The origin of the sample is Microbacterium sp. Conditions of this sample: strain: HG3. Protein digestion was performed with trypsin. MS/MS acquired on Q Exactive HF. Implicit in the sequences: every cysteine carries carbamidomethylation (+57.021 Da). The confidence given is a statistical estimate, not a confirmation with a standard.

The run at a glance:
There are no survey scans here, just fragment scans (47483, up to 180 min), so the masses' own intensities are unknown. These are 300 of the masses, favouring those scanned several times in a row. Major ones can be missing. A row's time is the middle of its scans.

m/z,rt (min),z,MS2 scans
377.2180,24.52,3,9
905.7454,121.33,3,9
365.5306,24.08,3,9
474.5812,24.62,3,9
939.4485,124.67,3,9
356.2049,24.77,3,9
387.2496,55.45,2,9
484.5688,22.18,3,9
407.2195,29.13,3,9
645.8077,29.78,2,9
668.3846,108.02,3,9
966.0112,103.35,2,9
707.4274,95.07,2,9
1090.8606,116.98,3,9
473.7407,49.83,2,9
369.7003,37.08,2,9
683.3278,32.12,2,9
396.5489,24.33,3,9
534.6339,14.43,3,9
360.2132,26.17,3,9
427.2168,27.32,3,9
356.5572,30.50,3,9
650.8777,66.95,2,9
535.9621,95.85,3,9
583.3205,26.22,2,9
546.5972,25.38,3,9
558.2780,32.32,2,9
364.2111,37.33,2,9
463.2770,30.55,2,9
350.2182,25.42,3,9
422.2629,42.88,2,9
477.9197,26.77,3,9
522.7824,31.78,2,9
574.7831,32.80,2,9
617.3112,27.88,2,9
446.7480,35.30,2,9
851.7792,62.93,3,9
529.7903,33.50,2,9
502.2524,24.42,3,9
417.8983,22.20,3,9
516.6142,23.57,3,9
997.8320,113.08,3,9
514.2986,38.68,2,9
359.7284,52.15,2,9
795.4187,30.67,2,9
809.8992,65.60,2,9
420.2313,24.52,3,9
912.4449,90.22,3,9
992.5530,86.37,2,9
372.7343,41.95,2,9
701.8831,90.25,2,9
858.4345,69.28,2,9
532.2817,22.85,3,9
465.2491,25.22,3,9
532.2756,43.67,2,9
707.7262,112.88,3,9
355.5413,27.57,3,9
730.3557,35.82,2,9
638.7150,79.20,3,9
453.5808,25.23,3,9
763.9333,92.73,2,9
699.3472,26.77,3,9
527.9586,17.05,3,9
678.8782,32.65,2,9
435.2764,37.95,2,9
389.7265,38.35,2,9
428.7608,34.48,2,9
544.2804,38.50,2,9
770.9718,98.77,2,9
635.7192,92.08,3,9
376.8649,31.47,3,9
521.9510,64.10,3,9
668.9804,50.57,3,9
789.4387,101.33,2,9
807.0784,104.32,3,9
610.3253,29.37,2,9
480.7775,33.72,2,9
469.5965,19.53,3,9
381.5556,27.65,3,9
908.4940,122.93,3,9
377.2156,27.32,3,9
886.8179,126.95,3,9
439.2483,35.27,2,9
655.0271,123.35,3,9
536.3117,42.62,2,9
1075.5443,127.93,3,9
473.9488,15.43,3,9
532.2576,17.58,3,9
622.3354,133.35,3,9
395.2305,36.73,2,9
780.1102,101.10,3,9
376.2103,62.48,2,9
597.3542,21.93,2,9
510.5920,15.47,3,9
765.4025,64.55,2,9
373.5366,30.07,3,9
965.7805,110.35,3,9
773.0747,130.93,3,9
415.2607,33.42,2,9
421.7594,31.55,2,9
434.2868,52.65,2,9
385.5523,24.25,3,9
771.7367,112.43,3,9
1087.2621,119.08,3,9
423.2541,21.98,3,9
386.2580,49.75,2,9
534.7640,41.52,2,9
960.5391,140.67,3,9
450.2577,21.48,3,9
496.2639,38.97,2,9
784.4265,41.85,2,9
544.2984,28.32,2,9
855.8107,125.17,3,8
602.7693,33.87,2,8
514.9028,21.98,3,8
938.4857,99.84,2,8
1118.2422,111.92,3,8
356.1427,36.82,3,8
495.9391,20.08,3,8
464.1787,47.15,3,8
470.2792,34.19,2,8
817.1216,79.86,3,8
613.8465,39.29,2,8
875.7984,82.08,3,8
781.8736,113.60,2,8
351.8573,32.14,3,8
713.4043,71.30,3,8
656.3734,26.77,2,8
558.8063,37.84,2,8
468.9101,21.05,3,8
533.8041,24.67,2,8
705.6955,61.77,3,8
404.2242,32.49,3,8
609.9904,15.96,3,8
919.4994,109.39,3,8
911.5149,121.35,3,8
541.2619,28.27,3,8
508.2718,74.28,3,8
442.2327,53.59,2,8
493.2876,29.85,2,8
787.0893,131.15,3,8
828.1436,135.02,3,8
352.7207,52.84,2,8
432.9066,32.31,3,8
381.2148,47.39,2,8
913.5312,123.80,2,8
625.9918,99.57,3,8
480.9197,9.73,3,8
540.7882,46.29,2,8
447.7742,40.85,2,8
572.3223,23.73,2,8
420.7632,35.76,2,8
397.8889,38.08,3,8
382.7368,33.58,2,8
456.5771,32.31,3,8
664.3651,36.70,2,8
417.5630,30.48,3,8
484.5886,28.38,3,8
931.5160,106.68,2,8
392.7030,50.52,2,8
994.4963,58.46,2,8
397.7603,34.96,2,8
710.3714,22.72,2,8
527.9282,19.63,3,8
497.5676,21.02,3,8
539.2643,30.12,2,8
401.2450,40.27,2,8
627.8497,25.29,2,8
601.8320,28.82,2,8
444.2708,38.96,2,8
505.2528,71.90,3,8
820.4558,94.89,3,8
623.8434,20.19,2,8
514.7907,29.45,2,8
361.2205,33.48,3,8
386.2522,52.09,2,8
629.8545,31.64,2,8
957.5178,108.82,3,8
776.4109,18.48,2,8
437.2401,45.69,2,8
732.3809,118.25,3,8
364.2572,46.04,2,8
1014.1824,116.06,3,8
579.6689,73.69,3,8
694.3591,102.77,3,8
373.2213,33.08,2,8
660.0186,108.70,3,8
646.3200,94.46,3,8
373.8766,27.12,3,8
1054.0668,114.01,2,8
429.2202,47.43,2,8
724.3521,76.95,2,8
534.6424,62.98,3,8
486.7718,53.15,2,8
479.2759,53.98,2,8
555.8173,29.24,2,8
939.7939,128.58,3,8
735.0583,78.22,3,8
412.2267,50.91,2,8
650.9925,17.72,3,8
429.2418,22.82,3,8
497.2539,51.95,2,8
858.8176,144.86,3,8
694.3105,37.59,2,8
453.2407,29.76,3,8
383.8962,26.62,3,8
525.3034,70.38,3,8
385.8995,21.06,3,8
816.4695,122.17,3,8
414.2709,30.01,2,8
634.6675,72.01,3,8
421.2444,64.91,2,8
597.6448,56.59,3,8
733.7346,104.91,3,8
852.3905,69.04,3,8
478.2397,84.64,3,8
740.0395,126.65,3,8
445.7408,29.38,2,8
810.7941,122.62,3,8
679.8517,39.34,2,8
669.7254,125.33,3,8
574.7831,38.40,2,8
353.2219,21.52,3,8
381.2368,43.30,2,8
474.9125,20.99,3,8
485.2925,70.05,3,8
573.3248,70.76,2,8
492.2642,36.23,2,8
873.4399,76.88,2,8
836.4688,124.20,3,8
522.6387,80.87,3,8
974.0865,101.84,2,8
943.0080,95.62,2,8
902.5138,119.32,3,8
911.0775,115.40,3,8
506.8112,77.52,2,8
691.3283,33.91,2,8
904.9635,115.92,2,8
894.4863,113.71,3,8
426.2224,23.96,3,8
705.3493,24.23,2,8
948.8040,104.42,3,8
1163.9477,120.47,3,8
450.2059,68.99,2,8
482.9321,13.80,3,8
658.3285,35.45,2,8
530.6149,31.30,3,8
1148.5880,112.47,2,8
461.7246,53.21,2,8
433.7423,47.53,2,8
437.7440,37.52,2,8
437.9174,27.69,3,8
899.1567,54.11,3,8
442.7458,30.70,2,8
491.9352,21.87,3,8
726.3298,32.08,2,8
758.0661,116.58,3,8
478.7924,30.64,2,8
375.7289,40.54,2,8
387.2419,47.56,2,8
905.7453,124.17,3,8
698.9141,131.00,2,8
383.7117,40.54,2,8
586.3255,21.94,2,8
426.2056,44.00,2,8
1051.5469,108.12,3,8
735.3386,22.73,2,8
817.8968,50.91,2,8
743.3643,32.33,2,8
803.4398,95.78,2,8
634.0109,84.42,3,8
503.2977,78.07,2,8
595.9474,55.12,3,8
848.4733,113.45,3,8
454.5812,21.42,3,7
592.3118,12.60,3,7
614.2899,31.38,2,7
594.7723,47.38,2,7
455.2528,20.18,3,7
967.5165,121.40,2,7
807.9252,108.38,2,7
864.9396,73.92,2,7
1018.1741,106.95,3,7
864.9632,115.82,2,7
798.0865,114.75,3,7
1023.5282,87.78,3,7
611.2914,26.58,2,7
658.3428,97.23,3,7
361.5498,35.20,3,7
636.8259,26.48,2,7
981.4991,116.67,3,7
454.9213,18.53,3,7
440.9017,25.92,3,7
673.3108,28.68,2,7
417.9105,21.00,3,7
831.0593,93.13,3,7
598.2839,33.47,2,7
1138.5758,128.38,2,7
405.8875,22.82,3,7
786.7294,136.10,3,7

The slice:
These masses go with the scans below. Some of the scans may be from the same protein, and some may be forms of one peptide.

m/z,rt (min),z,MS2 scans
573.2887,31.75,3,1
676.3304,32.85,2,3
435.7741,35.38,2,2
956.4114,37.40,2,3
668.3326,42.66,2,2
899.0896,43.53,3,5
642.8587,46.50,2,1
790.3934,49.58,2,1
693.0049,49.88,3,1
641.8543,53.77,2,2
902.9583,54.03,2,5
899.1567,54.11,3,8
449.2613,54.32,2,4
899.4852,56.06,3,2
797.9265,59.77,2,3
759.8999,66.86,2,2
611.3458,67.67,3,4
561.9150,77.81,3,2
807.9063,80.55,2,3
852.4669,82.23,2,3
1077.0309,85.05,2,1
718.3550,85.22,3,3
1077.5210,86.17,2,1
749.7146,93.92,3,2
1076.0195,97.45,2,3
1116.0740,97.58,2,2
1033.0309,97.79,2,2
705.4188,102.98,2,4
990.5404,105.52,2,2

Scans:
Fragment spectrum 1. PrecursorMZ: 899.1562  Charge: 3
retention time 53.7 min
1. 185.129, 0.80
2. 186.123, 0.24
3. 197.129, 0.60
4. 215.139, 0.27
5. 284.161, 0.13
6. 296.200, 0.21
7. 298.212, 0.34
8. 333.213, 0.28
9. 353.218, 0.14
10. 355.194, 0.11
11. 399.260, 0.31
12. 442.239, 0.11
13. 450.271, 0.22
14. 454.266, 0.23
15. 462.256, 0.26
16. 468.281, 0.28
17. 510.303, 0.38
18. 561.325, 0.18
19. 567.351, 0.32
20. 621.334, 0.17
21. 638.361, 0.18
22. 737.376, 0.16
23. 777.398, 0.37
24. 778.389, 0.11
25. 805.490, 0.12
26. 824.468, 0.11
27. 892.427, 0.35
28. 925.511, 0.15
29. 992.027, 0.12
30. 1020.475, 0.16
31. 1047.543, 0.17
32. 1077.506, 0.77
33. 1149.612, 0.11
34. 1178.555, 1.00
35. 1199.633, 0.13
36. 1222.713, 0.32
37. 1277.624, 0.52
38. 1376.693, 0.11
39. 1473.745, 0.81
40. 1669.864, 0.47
Fragment ions: 333.213 (y3) | 462.256 (y4) | 561.325 (y5) | 777.398 (y7) | 892.427 (y8) | 1077.506 (y10) | 1178.555 (y11) | 1277.624 (y12) | 1376.693 (y13) | 1473.745 (y14) | 737.376 (y14^2+) | 1669.864 (y16) | 992.027 (y20^2+) | 1199.633 (y24^2+) | 185.129 (b2) | 298.212 (b3) | 399.260 (b4) | 1222.713 (b13) | 1047.543 (y21-17^2+) | 468.281 (b5-18) | 567.351 (b6-18) | 186.123 (int GK) | 197.129 (int PV) | 215.139 (int IT) | 296.200 (int VPV) | 454.266 (int PVVTG)
Sequences that fit:
- AIITSVQGAGKPVPVVTGQDSEVESVK [very strong]
Source protein: Sugar ABC transporter substrate-binding protein (xylF, A0A4Y4BA09, Microbacterium maritypicum)

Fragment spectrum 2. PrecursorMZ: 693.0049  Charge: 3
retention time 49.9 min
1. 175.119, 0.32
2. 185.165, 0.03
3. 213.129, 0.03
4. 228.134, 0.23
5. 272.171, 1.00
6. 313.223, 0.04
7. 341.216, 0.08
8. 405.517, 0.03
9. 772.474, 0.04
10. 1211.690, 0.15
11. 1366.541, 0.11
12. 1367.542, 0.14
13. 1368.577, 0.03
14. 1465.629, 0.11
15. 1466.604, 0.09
Fragment ions: 175.119 (y1) | 272.171 (y2) | 228.134 (b3) | 341.216 (b4) | 313.223 (a4)
Sequences that fit:
- GGLIVSCQAYPGEAMRDPR [weak]
Source protein: N-acetylmannosamine-6-phosphate 2-epimerase (NMQ05_17650, A0ACD4B5P9, Microbacterium maritypicum), if the peptide is right

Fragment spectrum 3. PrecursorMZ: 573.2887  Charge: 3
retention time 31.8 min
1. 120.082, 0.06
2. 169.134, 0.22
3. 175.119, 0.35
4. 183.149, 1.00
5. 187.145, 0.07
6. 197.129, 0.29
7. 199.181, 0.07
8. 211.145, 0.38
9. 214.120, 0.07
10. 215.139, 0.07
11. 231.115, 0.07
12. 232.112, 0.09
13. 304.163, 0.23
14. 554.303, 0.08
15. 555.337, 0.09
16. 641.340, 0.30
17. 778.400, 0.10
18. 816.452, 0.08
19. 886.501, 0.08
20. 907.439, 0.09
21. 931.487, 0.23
Fragment ions: 175.119 (y1) | 304.163 (y2) | 554.303 (y4) | 641.340 (y5) | 778.400 (y6) | 907.439 (y7) | 197.129 (b2) | 169.134 (a2) | 183.149 (int PI-28) | 211.145 (int PI)
Sequences that fit:
- VPILDGDTEHSLHER [very strong]
Source protein: Phosphoribosylglycinamide formyltransferase (purN, A0ACD4B9G1, Microbacterium maritypicum)

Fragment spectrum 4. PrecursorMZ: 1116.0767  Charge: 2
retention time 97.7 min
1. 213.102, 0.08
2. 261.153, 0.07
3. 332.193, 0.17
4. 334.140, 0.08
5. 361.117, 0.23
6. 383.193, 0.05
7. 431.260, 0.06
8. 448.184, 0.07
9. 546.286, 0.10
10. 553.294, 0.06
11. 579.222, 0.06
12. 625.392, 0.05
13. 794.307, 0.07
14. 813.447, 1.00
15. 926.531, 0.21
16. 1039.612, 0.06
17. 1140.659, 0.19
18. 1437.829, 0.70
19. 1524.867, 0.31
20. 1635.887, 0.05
Fragment ions: 261.153 (y3) | 332.193 (y4) | 431.260 (y5) | 546.286 (y6) | 813.447 (y9) | 926.531 (y10) | 1039.612 (y11) | 1140.659 (y12) | 1437.829 (y15) | 1524.867 (y16) | 361.117 (b3) | 579.222 (b5) | 794.307 (b7) | 1635.887 (y17-17) | 334.140 (int DFA) | 383.193 (int PAVD) | 448.184 (int NDFA) | 553.294 (int PAVDVA) | 625.392 (int PSLTLL)
Sequences that fit:
- MNDFAQSPSLTLLPAVDVAGGK [very strong]
Source protein: 1-(5-phosphoribosyl)-5-[(5-phosphoribosylamino)methylideneamino] imidazole-4-carboxamide isomerase (hisA, A0A4Y4B3E9, Microbacterium maritypicum)

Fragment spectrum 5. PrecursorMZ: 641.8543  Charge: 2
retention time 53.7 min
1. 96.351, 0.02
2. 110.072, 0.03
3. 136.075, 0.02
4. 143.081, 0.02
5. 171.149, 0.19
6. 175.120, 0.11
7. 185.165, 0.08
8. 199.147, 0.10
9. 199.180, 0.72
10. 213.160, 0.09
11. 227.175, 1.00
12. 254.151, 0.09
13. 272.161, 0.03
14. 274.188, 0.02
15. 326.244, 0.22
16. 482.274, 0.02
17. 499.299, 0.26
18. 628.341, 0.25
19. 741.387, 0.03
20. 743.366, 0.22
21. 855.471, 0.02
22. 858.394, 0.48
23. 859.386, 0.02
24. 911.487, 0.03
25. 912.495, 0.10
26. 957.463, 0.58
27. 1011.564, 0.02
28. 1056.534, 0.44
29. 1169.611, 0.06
Fragment ions: 175.120 (y1) | 499.299 (y4) | 628.341 (y5) | 743.366 (y6) | 858.394 (y7) | 957.463 (y8) | 1056.534 (y9) | 1169.611 (y10) | 227.175 (b2) | 326.244 (b3) | 482.274 (y4-17) | 199.180 (a2) | 185.165 (int LV-28) | 213.160 (int LV)
Sequences that fit:
- ILVVDDEPNIR [very strong]
Source protein: Response regulator transcription factor (NMQ05_13535, A0ACD4B3V8, Microbacterium maritypicum)

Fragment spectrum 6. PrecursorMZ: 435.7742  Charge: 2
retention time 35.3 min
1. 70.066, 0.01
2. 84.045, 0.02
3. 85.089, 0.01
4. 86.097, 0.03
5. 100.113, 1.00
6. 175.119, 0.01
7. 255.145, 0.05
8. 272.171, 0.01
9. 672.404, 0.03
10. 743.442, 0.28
Fragment ions: 175.119 (y1) | 70.066 (imm. P) | 86.097 (imm. L/I)
Sequences that fit:
- SIVLPVSR [weak]
Source protein: ABC transporter permease (RSA3_14700, A0A147F4F5, Microbacterium testaceum), if the peptide is right

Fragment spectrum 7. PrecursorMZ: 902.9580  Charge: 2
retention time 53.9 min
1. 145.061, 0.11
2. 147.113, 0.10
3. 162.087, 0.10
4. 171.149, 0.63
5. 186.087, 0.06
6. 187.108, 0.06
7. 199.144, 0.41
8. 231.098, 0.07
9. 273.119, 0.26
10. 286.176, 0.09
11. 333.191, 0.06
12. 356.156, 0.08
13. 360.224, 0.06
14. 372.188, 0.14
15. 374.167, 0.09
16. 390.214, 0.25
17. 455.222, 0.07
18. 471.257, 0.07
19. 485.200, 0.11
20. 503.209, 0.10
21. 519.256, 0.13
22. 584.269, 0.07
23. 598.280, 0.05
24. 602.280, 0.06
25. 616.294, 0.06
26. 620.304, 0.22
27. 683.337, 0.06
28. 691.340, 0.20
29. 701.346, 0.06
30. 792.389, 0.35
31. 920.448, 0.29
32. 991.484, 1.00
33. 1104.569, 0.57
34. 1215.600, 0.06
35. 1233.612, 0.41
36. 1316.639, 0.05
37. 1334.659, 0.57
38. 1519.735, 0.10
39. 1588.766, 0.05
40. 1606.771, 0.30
Fragment ions: 147.113 (y1) | 333.191 (y2) | 390.214 (y3) | 519.256 (y4) | 620.304 (y5) | 691.340 (y6) | 792.389 (y7) | 920.448 (y8) | 991.484 (y9) | 1104.569 (y10) | 1233.612 (y11) | 1334.659 (y12) | 1519.735 (y14) | 1606.771 (y15) | 199.144 (b2) | 286.176 (b3) | 471.257 (b5) | 701.346 (b7) | 1215.600 (y11-18) | 1316.639 (y12-18) | 1588.766 (y15-18) | 683.337 (b7-18) | 171.149 (a2) | 145.061 (int SG) | 186.087 (int GQ) | 187.108 (int VS) | 231.098 (int TE) | 273.119 (int SGQ) | 372.188 (int VSGQ) | 374.167 (int SGQT)
Sequences that fit:
- VVSGQTEIAQTATEGWK [very strong]
Source protein: a variant or close relative of Sugar ABC transporter substrate-binding protein (xylF, A0A4Y4BA09, Microbacterium maritypicum)

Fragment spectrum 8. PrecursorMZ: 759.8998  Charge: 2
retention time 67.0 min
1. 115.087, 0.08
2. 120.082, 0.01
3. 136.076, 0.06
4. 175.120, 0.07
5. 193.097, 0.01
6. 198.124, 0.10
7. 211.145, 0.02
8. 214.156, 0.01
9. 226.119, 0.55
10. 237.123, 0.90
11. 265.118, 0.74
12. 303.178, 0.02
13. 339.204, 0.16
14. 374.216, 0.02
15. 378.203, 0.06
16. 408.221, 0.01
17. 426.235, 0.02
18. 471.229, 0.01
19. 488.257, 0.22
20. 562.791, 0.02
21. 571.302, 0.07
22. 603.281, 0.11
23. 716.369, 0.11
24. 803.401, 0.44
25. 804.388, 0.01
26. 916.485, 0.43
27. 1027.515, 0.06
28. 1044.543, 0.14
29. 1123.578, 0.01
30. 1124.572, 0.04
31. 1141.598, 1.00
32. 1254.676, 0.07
Fragment ions: 175.120 (y1) | 303.178 (y2) | 374.216 (y3) | 488.257 (y4) | 603.281 (y5) | 716.369 (y6) | 803.401 (y7) | 916.485 (y8) | 1044.543 (y9) | 1141.598 (y10) | 571.302 (y10^2+) | 1254.676 (y11) | 265.118 (b2) | 378.203 (b3) | 471.229 (y4-17) | 1027.515 (y9-17) | 1123.578 (y10-18) | 1124.572 (y10-17) | 562.791 (y10-17^2+) | 237.123 (a2) | 198.124 (int PQ-28) | 211.145 (int LP) | 226.119 (int PQ) | 339.204 (int LPQ) | 426.235 (int PQLS) | 136.076 (imm. Y)
Sequences that fit:
- TYLPQLSLDNAQR [very strong]

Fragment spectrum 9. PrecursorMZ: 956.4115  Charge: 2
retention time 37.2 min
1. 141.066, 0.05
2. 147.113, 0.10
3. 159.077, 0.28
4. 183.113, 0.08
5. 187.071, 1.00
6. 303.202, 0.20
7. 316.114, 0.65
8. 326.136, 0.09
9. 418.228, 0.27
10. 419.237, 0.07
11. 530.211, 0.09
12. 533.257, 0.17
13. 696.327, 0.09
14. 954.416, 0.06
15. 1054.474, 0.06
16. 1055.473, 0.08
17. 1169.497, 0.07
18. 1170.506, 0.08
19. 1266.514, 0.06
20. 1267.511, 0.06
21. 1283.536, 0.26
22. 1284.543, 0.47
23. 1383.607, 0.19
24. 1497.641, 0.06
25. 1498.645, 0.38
Fragment ions: 147.113 (y1) | 303.202 (y3) | 418.228 (y4) | 533.257 (y5) | 696.327 (y6) | 1054.474 (y9) | 1169.497 (y10) | 1283.536 (y11) | 1497.641 (y13) | 187.071 (b2) | 316.114 (b3) | 530.211 (b5) | 1266.514 (y11-17) | 159.077 (a2) | 1055.473 (y9 isotope) | 1170.506 (y10 isotope) | 1267.511 (y11-17 isotope)
Sequences that fit:
- GEEVDVNDTEQYDN(deam)GVK [very strong]
Source protein: Sugar ABC transporter substrate-binding protein (xylF, A0A4Y4BA09, Microbacterium maritypicum)

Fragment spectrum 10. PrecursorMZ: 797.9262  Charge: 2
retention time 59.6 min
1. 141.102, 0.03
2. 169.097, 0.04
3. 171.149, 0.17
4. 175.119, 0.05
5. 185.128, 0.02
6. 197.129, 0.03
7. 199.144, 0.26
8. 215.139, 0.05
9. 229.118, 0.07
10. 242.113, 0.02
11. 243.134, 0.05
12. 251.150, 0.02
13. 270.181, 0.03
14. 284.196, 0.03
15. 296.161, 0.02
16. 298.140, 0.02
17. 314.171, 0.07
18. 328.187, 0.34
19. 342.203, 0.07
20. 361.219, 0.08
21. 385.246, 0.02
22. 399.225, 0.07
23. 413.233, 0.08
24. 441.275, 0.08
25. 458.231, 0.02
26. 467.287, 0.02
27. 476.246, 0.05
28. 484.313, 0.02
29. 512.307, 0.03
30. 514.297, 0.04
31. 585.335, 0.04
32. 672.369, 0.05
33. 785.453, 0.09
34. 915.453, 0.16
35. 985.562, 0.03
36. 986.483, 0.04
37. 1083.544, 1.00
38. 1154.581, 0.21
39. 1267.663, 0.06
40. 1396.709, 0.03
Fragment ions: 175.119 (y1) | 361.219 (y3) | 476.246 (y4) | 915.453 (y8) | 458.231 (y8^2+) | 986.483 (y9) | 1083.544 (y10) | 1154.581 (y11) | 1267.663 (y12) | 1396.709 (y13) | 199.144 (b2) | 328.187 (b3) | 441.275 (b4) | 512.307 (b5) | 171.149 (a2) | 484.313 (a5) | 141.102 (int AP-28) | 169.097 (int AP) | 185.128 (int IA) | 215.139 (int EI-28) | 229.118 (int VE) | 243.134 (int EI) | 296.161 (int EIA-18) | 314.171 (int EIA) | 342.203 (int VEI)
Sequences that fit:
- VVEIAPAPNLDDSVR [very strong]
Source protein: Pyruvate carboxylase (F6W70_10440, A0AAD3X5Q4, Microbacterium maritypicum)

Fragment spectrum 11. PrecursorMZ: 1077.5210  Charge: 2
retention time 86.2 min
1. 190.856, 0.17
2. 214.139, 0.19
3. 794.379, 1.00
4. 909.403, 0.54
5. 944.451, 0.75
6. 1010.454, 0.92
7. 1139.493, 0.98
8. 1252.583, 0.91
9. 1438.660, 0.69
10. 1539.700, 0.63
Fragment ions: 794.379 (y7) | 909.403 (y8) | 1010.454 (y9) | 1139.493 (y10) | 1252.583 (y11) | 1438.660 (y12) | 1539.700 (y13)
Sequences that fit:
- LASETLTWLETN(deam)GYAEQAR [strong]

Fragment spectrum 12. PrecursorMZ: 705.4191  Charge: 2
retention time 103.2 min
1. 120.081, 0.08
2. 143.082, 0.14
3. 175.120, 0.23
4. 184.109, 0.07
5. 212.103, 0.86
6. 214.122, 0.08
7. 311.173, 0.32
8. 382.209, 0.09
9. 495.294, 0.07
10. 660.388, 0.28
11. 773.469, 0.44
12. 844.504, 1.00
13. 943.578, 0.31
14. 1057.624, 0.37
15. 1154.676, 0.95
Fragment ions: 175.120 (y1) | 660.388 (y5) | 773.469 (y6) | 844.504 (y7) | 943.578 (y8) | 1057.624 (y9) | 1154.676 (y10) | 143.082 (b2) | 184.109 (int PN-28) | 212.103 (int PN) | 311.173 (int PNV) | 382.209 (int PNVA) | 495.294 (int PNVAI)
Sequences that fit:
- AALPNVAIQMLLR [very strong]
Source protein: Pyruvate carboxylase (F6W70_10440, A0AAD3X5Q4, Microbacterium maritypicum)

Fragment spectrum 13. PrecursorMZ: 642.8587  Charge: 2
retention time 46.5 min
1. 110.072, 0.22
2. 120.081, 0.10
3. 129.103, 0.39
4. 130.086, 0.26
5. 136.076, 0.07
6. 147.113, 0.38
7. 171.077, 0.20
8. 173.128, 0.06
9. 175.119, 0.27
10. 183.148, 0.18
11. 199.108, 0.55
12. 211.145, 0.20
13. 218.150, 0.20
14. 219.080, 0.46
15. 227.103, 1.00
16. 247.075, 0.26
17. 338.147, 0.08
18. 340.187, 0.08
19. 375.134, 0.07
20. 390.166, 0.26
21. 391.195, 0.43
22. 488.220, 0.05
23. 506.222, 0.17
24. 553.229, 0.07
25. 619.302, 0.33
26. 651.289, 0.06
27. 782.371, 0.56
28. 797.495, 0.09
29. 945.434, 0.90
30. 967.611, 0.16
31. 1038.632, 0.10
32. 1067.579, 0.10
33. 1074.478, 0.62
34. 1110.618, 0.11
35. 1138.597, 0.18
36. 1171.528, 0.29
Fragment ions: 147.113 (y1) | 218.150 (y2) | 797.495 (y8) | 967.611 (y10) | 1038.632 (y11) | 247.075 (b2) | 375.134 (b4) | 488.220 (b5) | 1067.579 (b11) | 1138.597 (b12) | 129.103 (y1-18) | 130.086 (y1-17) | 219.080 (a2)
Sequences that fit:
- DMAGLLRPAAAAK [very strong]
Source protein: Pyruvate carboxylase (F6W70_10440, A0AAD3X5Q4, Microbacterium maritypicum)
Another precursor seems to contribute: IPEYYIDSER (2+), giving 175.119 (y1) | 211.145 (b2) | 340.187 (b3) | 391.195 (y3) | 506.222 (y4) | 619.302 (y5) | 782.371 (y6) | 945.434 (y7) | 1074.478 (y8) | 1171.528 (y9)

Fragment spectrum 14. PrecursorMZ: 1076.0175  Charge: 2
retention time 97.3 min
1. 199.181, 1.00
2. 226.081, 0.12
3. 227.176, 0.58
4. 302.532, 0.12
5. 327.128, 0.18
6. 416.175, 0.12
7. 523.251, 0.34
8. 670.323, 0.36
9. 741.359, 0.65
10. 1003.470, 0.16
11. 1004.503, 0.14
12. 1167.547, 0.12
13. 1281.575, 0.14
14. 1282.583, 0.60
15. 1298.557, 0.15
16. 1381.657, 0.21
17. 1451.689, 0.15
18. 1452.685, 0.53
Fragment ions: 523.251 (y4) | 670.323 (y5) | 741.359 (y6) | 1281.575 (y10) | 1451.689 (y12) | 227.176 (b2) | 199.181 (a2) | 416.175 (int NTEA)
Sequences that fit:
- LIENTEAVDYYVAFDNFK [strong]
Source protein: Sugar ABC transporter substrate-binding protein (xylF, A0A4Y4BA09, Microbacterium maritypicum)

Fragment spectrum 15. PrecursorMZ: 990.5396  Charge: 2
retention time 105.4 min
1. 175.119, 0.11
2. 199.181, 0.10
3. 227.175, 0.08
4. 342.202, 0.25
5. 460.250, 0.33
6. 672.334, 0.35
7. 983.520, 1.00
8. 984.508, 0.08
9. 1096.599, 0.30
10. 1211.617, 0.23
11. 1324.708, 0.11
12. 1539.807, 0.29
Fragment ions: 175.119 (y1) | 460.250 (y4) | 672.334 (y6) | 983.520 (y9) | 1096.599 (y10) | 1211.617 (y11) | 1324.708 (y12) | 1539.807 (y15) | 227.175 (b2) | 342.202 (b3) | 199.181 (a2)
Sequences that fit:
- ILDVGGTLDIPTLPDGIDR [very strong]

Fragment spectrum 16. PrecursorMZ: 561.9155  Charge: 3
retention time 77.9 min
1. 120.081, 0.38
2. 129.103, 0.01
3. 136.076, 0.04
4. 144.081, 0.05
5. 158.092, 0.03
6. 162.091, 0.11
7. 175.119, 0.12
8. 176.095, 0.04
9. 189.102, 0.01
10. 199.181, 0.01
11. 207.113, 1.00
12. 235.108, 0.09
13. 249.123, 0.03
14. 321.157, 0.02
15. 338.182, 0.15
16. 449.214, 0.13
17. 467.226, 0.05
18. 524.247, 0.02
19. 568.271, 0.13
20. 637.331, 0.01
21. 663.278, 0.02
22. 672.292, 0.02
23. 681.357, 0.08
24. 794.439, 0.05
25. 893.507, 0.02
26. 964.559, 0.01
Fragment ions: nothing assigned
Sequences that fit: not identified

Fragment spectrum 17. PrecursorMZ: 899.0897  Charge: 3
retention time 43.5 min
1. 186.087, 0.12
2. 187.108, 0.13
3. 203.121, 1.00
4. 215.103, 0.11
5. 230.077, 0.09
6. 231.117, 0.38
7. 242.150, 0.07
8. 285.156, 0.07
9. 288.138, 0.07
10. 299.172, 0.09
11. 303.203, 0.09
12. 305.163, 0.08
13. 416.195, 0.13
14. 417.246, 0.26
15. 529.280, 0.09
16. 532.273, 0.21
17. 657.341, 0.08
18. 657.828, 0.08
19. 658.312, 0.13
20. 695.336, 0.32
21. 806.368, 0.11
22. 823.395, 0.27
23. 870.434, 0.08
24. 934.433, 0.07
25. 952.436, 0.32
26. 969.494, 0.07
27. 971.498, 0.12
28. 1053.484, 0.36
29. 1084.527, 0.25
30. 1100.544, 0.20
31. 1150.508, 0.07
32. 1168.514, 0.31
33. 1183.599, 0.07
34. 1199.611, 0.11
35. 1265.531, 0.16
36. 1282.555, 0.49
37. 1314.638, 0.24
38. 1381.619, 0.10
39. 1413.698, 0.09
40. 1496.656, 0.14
Fragment ions: 303.203 (y3) | 417.246 (y4) | 532.273 (y5) | 695.336 (y6) | 823.395 (y7) | 952.436 (y8) | 1053.484 (y9) | 1168.514 (y10) | 1282.555 (y11) | 1381.619 (y12) | 1496.656 (y13) | 231.117 (b2) | 288.138 (b3) | 416.195 (b4) | 529.280 (b5) | 657.341 (b6) | 971.498 (b9) | 1100.544 (b10) | 1199.611 (b11) | 1314.638 (b12) | 657.828 (b12^2+) | 1413.698 (b13) | 806.368 (y7-17) | 934.433 (y8-18) | 1150.508 (y10-18) | 1265.531 (y11-17) | 203.121 (a2) | 186.087 (int GQ) | 187.108 (int VD-28) | 215.103 (int VD) | 230.077 (int ND) | 242.150 (int QL) | 285.156 (int VGQ) | 299.172 (int GQL)
Sequences that fit:
- MVGQLQKGEEVDVNDTEQYDNGVK [very strong]
Source protein: Sugar ABC transporter substrate-binding protein (xylF, A0A4Y4BA09, Microbacterium maritypicum)

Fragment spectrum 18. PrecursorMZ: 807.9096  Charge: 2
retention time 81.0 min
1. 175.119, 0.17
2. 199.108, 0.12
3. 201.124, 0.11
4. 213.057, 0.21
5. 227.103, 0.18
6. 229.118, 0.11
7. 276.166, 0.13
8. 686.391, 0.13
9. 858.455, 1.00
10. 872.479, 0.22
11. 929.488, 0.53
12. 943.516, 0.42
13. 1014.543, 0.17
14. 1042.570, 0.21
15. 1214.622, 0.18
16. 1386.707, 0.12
Fragment ions: 175.119 (y1) | 858.455 (y8) | 929.488 (y9) | 1042.570 (y10) | 1214.622 (y12) | 1386.707 (y14) | 229.118 (b2) | 201.124 (a2)
Sequences that fit:
- VETAGDLAPALAEAMR [strong]
Source protein: Pyruvate carboxylase (F6W70_10440, A0AAD3X5Q4, Microbacterium maritypicum)
Another precursor seems to contribute: TSPEWAAWANGVAVR (2+), giving 686.391 (y7) | 872.479 (y8) | 943.516 (y9) | 1014.543 (y10)

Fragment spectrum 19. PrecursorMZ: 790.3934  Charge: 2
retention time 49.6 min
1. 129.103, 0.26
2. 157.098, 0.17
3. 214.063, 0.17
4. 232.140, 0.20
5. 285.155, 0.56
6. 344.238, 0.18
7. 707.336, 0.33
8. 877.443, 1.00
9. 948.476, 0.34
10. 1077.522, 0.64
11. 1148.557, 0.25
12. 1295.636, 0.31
Fragment ions: 232.140 (y2) | 707.336 (y7) | 877.443 (y9) | 948.476 (y10) | 1077.522 (y11) | 1295.636 (y13) | 157.098 (b2) | 285.155 (b3) | 1148.557 (b12) | 129.103 (a2)
Sequences that fit:
- GVQFAEAGLTSSAEGR [very strong]

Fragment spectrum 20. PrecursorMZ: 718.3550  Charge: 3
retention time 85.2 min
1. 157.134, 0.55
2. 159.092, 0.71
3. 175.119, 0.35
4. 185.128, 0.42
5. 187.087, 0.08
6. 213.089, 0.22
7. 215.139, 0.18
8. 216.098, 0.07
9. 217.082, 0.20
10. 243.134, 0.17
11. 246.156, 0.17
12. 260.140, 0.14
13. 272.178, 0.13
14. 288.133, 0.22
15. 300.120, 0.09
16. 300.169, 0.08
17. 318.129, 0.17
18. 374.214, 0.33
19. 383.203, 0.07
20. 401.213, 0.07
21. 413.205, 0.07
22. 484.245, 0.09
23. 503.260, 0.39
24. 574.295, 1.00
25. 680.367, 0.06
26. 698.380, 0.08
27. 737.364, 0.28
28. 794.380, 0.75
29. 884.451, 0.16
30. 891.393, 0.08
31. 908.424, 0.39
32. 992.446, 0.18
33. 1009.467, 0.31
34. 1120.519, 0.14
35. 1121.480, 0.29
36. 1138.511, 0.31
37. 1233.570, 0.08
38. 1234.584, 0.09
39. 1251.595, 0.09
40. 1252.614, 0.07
Against scan 11, the neutral mass is about 0.98 Da lighter. Recurring here: that scan's y7. Moved by the same mass: scan 11's y8 to 908.424, y9 to 1009.467, y10 to 1138.511, y11 to 1251.595.
Fragment ions: 175.119 (y1) | 246.156 (y2) | 374.214 (y3) | 503.260 (y4) | 574.295 (y5) | 737.364 (y6) | 794.380 (y7) | 908.424 (y8) | 1009.467 (y9) | 1138.511 (y10) | 1251.595 (y11) | 185.128 (b2) | 891.393 (y8-17) | 992.446 (y9-17) | 1121.480 (y10-17) | 484.245 (b5-18) | 884.451 (b8-18) | 157.134 (a2) | 215.139 (int TL) | 216.098 (int TN) | 217.082 (int SE) | 243.134 (int LE) | 260.140 (int TW-28) | 272.178 (int WL-28) | 288.133 (int TW) | 300.120 (int SET-18) | 300.169 (int WL) | 318.129 (int SET) | 159.092 (imm. W)
Sequences that fit:
- LASETLTWLETNGYAEQAR [very strong]

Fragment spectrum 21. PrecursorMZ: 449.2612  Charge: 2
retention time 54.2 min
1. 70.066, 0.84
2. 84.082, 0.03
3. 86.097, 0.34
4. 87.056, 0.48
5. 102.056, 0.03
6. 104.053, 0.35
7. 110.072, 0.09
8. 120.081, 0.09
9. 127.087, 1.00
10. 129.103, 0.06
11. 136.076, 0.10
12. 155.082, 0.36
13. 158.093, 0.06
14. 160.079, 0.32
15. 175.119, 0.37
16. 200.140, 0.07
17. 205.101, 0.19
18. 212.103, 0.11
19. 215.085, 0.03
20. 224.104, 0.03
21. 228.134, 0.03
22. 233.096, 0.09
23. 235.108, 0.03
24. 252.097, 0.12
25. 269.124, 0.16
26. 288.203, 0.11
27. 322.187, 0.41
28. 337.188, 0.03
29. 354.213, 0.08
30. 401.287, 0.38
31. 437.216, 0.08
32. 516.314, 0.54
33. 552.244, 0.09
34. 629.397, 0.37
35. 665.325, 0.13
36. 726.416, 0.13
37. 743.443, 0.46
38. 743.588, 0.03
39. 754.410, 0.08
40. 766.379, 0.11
Fragment ions: 175.119 (y1) | 288.203 (y2) | 401.287 (y3) | 516.314 (y4) | 629.397 (y5) | 743.443 (y6) | 155.082 (b2) | 269.124 (b3) | 158.093 (y1-17) | 726.416 (y6-17) | 252.097 (b3-17) | 127.087 (a2) | 200.140 (int NL-28) | 212.103 (int PN) | 228.134 (int NL) | 70.066 (imm. P) | 86.097 (imm. L/I) | 87.056 (imm. N)
Sequences that fit:
- GPNLDLLR [strong]
- GPNIDLLR [very weak]
Source protein: a variant or close relative of 1-(5-phosphoribosyl)-5-[(5-phosphoribosylamino)methylideneamino] imidazole-4-carboxamide isomerase (hisA, A0A4Y4B3E9, Microbacterium maritypicum)

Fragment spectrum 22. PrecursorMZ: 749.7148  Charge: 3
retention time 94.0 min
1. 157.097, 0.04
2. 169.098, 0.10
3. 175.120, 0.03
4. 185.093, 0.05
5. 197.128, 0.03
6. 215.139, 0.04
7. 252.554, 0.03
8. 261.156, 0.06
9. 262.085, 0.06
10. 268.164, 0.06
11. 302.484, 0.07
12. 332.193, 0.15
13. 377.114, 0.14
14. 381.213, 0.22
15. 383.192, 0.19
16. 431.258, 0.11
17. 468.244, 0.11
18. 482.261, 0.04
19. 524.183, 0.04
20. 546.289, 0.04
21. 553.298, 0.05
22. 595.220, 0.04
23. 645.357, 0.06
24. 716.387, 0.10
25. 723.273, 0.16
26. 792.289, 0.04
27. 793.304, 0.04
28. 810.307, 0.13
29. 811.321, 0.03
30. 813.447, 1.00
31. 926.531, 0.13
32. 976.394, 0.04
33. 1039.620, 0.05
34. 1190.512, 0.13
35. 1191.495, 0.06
Relative to scan 4, the neutral mass is about 15.98 Da heavier. Shared peaks include that scan's y3, y4, y5, y6, y9, y10 and y11. Shifted by that mass: that scan's b5 to 595.220, b7 to 810.307.
Fragment ions: 261.156 (y3) | 332.193 (y4) | 431.258 (y5) | 546.289 (y6) | 645.357 (y7) | 716.387 (y8) | 813.447 (y9) | 926.531 (y10) | 1039.620 (y11) | 262.085 (b2) | 377.114 (b3) | 524.183 (b4) | 595.220 (b5) | 723.273 (b6) | 810.307 (b7) | 792.289 (b7-18) | 976.394 (b9-18) | 1190.512 (b11-18) | 1191.495 (b11-17) | 157.097 (int SP-28) | 169.098 (int PA) | 185.093 (int SP) | 197.128 (int LT-18) | 215.139 (int LT) | 268.164 (int PAV) | 383.192 (int PAVD) | 482.261 (int PAVDV) | 553.298 (int PAVDVA)
Sequences that fit:
- M(ox)NDFAQSPSLTLLPAVDVAGGK [very strong]
Source protein: 1-(5-phosphoribosyl)-5-[(5-phosphoribosylamino)methylideneamino] imidazole-4-carboxamide isomerase (hisA, A0A4Y4B3E9, Microbacterium maritypicum)

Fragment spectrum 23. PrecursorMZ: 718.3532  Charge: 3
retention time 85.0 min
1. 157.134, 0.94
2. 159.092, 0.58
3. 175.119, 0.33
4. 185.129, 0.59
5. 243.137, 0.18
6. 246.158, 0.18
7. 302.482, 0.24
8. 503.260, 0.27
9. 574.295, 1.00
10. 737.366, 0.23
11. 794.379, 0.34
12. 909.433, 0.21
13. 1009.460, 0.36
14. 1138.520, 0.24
The same precursor as scan 20 and at about the same time. Recurring here: scan 20's y1, y2, y4, y5, y6, y7, y9 and y10.
Fragment ions: 175.119 (y1) | 246.158 (y2) | 503.260 (y4) | 574.295 (y5) | 737.366 (y6) | 794.379 (y7) | 1009.460 (y9) | 1138.520 (y10) | 185.129 (b2) | 157.134 (a2) | 243.137 (int LE) | 159.092 (imm. W)
Sequences that fit:
- LASETLTWLETNGYAEQAR [very strong]

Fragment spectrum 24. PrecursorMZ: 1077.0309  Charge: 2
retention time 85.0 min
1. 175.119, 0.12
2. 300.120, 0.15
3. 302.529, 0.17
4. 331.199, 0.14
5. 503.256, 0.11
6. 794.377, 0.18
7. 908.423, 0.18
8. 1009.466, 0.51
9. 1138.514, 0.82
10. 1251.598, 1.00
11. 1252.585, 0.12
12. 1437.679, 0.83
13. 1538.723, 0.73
Same neutral mass as scan 20, at another charge and at about the same time. Shared peaks include that scan's y1, y4, y7, y8, y9, y10 and y11.
Fragment ions: 175.119 (y1) | 503.256 (y4) | 794.377 (y7) | 908.423 (y8) | 1009.466 (y9) | 1138.514 (y10) | 1251.598 (y11) | 1437.679 (y12) | 1538.723 (y13)
Sequences that fit:
- LASETLTWLETNGYAEQAR [very strong]

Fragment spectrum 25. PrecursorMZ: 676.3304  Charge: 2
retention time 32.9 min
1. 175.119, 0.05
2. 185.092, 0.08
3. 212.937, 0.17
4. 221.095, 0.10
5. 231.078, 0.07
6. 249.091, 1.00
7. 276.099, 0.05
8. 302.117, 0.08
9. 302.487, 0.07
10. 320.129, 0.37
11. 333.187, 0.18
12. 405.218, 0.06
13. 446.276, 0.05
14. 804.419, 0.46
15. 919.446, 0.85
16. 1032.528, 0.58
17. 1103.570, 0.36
Fragment ions: 175.119 (y1) | 333.187 (y3) | 446.276 (y4) | 804.419 (y8) | 919.446 (y9) | 1032.528 (y10) | 1103.570 (y11) | 249.091 (b2) | 320.129 (b3) | 185.092 (b2-64) | 231.078 (b2-18) | 302.117 (b3-18) | 221.095 (a2)
Sequences that fit:
- M(ox)TAIDGAETISAR [very strong]

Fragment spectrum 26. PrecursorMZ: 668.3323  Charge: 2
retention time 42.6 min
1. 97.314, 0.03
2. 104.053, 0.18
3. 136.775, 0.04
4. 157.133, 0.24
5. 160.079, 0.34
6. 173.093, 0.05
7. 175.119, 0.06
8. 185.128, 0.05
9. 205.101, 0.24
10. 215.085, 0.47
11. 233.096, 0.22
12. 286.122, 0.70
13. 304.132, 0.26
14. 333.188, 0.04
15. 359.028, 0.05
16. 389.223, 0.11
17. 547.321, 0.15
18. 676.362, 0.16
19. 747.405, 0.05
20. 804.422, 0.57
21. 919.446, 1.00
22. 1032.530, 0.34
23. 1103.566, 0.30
Compared with scan 25, the neutral mass is about 16.00 Da lighter. The peaks in common include that scan's y1, y3, y8, y9, y10 and y11. Shifted by that mass: that scan's b2 to 233.096, b3 to 304.132.
Fragment ions: 175.119 (y1) | 333.188 (y3) | 547.321 (y5) | 676.362 (y6) | 747.405 (y7) | 804.422 (y8) | 919.446 (y9) | 1032.530 (y10) | 1103.566 (y11) | 233.096 (b2) | 304.132 (b3) | 215.085 (b2-18) | 286.122 (b3-18) | 205.101 (a2) | 157.133 (int AI-28) | 173.093 (int TA) | 185.128 (int AI) | 104.053 (imm. M)
Sequences that fit:
- MTAIDGAETISAR [very strong]

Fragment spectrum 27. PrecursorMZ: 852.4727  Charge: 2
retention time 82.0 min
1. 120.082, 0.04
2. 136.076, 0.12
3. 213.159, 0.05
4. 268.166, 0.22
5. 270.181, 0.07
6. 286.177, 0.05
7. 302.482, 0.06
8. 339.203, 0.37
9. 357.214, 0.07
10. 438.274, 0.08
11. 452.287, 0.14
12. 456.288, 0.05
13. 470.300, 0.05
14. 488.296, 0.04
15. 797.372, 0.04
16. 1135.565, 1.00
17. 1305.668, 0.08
Fragment ions: 797.372 (y7) | 1135.565 (y11) | 1305.668 (y13) | 286.177 (b3) | 456.288 (b5) | 268.166 (b3-18) | 438.274 (b5-18) | 213.159 (int VI) | 270.181 (int VIG) | 339.203 (int IPGA) | 357.214 (int SVIG) | 136.076 (imm. Y)
Sequences that fit:
- VSVIGIPGALAASEYEK [strong]
Source protein: Isocitrate lyase/phosphoenolpyruvate mutase family protein (PWF71_09870, A0AAJ5SH37, Microbacterium maritypicum)

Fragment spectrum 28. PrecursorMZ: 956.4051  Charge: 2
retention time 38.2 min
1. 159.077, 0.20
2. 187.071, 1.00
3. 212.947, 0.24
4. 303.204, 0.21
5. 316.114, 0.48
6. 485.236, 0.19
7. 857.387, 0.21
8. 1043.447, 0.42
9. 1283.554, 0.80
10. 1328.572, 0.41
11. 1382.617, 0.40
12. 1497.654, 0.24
The same precursor as scan 9. Recurring here: that scan's b2, b3, y3, y11 and y13.
Fragment ions: 303.204 (y3) | 1283.554 (y11) | 1382.617 (y12) | 1497.654 (y13) | 187.071 (b2) | 316.114 (b3) | 159.077 (a2)
Sequences that fit:
- GEEVDVNDTEQYDN(deam)GVK [moderate]
- GEEVDVN(deam)DTEQYDNGVK [very weak]
Source protein: Sugar ABC transporter substrate-binding protein (xylF, A0A4Y4BA09, Microbacterium maritypicum)

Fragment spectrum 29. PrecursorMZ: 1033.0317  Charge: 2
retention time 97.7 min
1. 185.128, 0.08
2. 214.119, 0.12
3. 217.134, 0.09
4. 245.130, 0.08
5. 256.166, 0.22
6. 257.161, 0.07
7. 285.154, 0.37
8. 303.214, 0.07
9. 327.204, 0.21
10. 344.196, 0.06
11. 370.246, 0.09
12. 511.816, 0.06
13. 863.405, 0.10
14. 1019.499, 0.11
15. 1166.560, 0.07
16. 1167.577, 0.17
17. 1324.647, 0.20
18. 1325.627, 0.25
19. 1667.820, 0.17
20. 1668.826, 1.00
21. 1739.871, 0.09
Fragment ions: 863.405 (y8) | 1019.499 (y10) | 1166.560 (y11) | 1324.647 (y13) | 1667.820 (y16) | 185.128 (b2) | 256.166 (b3) | 327.204 (b4) | 214.119 (int AAA) | 285.154 (int AAAA) | 344.196 (int PFV)
Sequences that fit:
- IAAAAPFVSAFGVATECGIGR [strong]

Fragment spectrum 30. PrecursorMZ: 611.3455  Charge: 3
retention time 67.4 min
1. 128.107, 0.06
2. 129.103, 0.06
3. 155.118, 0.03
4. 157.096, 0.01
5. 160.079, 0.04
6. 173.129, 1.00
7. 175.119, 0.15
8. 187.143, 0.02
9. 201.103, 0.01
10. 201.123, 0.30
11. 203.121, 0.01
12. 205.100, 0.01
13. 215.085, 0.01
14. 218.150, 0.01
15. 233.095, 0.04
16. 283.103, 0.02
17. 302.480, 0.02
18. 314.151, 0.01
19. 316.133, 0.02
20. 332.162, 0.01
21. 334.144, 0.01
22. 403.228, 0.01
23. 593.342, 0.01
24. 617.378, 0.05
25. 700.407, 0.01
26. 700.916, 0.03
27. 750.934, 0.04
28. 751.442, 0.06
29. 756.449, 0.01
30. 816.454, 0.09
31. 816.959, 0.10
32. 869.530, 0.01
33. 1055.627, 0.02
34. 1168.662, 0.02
Fragment ions: 175.119 (y1) | 617.378 (y5) | 593.342 (y10^2+) | 700.407 (y12^2+) | 750.934 (y13^2+) | 816.454 (y14^2+) | 201.123 (b2) | 332.162 (b3) | 756.449 (y6-17) | 869.530 (y7-17) | 1168.662 (y10-17) | 314.151 (b3-18) | 173.129 (a2) | 205.100 (int MT-28) | 215.085 (int MT-18) | 233.095 (int MT) | 316.133 (int MTT-18) | 334.144 (int MTT) | 751.442 (y13^2+ isotope) | 816.959 (y14^2+ isotope)
Sequences that fit:
- TVMTTLNGQLRPVFVR [strong]
Source protein: Pyruvate carboxylase (F6W70_10440, A0AAD3X5Q4, Microbacterium maritypicum)

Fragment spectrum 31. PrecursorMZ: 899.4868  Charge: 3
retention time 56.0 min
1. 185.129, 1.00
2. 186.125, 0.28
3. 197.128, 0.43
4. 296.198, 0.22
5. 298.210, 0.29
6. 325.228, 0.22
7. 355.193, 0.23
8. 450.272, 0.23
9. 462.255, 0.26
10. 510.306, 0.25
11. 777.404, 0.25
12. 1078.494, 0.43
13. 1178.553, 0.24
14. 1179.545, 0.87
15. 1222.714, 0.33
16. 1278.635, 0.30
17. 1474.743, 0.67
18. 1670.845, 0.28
Against scan 1, this peptide measures about 0.99 Da heavier. Recurring here: that scan's b2, b3, b13, y4 and y7. Moved by the same mass: scan 1's y10 to 1078.494, y11 to 1179.545, y14 to 1474.743, y16 to 1670.845.
Fragment ions: 462.255 (y4) | 777.404 (y7) | 1078.494 (y10) | 1179.545 (y11) | 1474.743 (y14) | 1670.845 (y16) | 185.129 (b2) | 298.210 (b3) | 1222.714 (b13) | 186.125 (int GK) | 197.128 (int PV) | 296.198 (int VPV)
Sequences that fit:
- AIITSVQGAGKPVPVVTGQ(deam)DSEVESVK [strong]
Source protein: Sugar ABC transporter substrate-binding protein (xylF, A0A4Y4BA09, Microbacterium maritypicum)

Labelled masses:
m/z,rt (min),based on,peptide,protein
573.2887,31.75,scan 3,VPILDGDTEHSLHER,purN
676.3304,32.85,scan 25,M(ox)TAIDGAETISAR,-
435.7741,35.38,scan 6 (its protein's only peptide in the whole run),SIVLPVSR (uncertain),"ABC transporter permease (A0A147F4F5), if the peptide is right (rests on one peptide)"
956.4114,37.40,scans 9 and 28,GEEVDVNDTEQYDN(deam)GVK,xylF
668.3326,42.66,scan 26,MTAIDGAETISAR,-
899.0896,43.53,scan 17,MVGQLQKGEEVDVNDTEQYDNGVK,xylF
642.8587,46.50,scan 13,DMAGLLRPAAAAK,Pyruvate carboxylase (A0AAD3X5Q4)
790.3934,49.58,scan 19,GVQFAEAGLTSSAEGR,-
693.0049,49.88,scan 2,GGLIVSCQAYPGEAMRDPR (uncertain),"N-acetylmannosamine-6-phosphate 2-epimerase (A0ACD4B5P9), if the peptide is right"
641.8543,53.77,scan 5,ILVVDDEPNIR,Response regulator transcription factor (A0ACD4B3V8)
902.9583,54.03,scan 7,VVSGQTEIAQTATEGWK,a variant or close relative of xylF
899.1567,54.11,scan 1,AIITSVQGAGKPVPVVTGQDSEVESVK,xylF
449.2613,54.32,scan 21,GPNLDLLR,a variant or close relative of hisA
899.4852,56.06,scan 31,AIITSVQGAGKPVPVVTGQ(deam)DSEVESVK,xylF
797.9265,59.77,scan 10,VVEIAPAPNLDDSVR,Pyruvate carboxylase (A0AAD3X5Q4)
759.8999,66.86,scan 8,TYLPQLSLDNAQR,-
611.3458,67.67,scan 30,TVMTTLNGQLRPVFVR,Pyruvate carboxylase (A0AAD3X5Q4)
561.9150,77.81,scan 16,unassigned,-
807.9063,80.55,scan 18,VETAGDLAPALAEAMR,Pyruvate carboxylase (A0AAD3X5Q4)
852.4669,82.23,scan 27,VSVIGIPGALAASEYEK,Isocitrate lyase/phosphoenolpyruvate mutase family protein (A0AAJ5SH37)
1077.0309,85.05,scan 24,LASETLTWLETNGYAEQAR,-
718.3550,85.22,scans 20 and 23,LASETLTWLETNGYAEQAR,-
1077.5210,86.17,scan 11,LASETLTWLETN(deam)GYAEQAR,-
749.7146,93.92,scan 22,M(ox)NDFAQSPSLTLLPAVDVAGGK,hisA
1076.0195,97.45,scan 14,LIENTEAVDYYVAFDNFK,xylF
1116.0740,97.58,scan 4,MNDFAQSPSLTLLPAVDVAGGK,hisA
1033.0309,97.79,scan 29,IAAAAPFVSAFGVATECGIGR,-
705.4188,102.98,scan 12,AALPNVAIQMLLR,Pyruvate carboxylase (A0AAD3X5Q4)
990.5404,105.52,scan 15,ILDVGGTLDIPTLPDGIDR,-

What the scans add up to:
- Scans 1, 7, 9, 14, 17, 28 and 31: 5 peptides of Sugar ABC transporter substrate-binding protein (xylF, A0A4Y4BA09, Microbacterium maritypicum) or of its close relatives.
- Scans 4, 21 and 22: 2 peptides of 1-(5-phosphoribosyl)-5-[(5-phosphoribosylamino)methylideneamino] imidazole-4-carboxamide isomerase (hisA, A0A4Y4B3E9, Microbacterium maritypicum) or of its close relatives.
- Scans 10, 12, 13, 18 and 30: 5 peptides of Pyruvate carboxylase (F6W70_10440, A0AAD3X5Q4, Microbacterium maritypicum). These scans cover residues 171-186, 238-252, 598-610, 709-721 and 1030-1045 of its 1135 residues.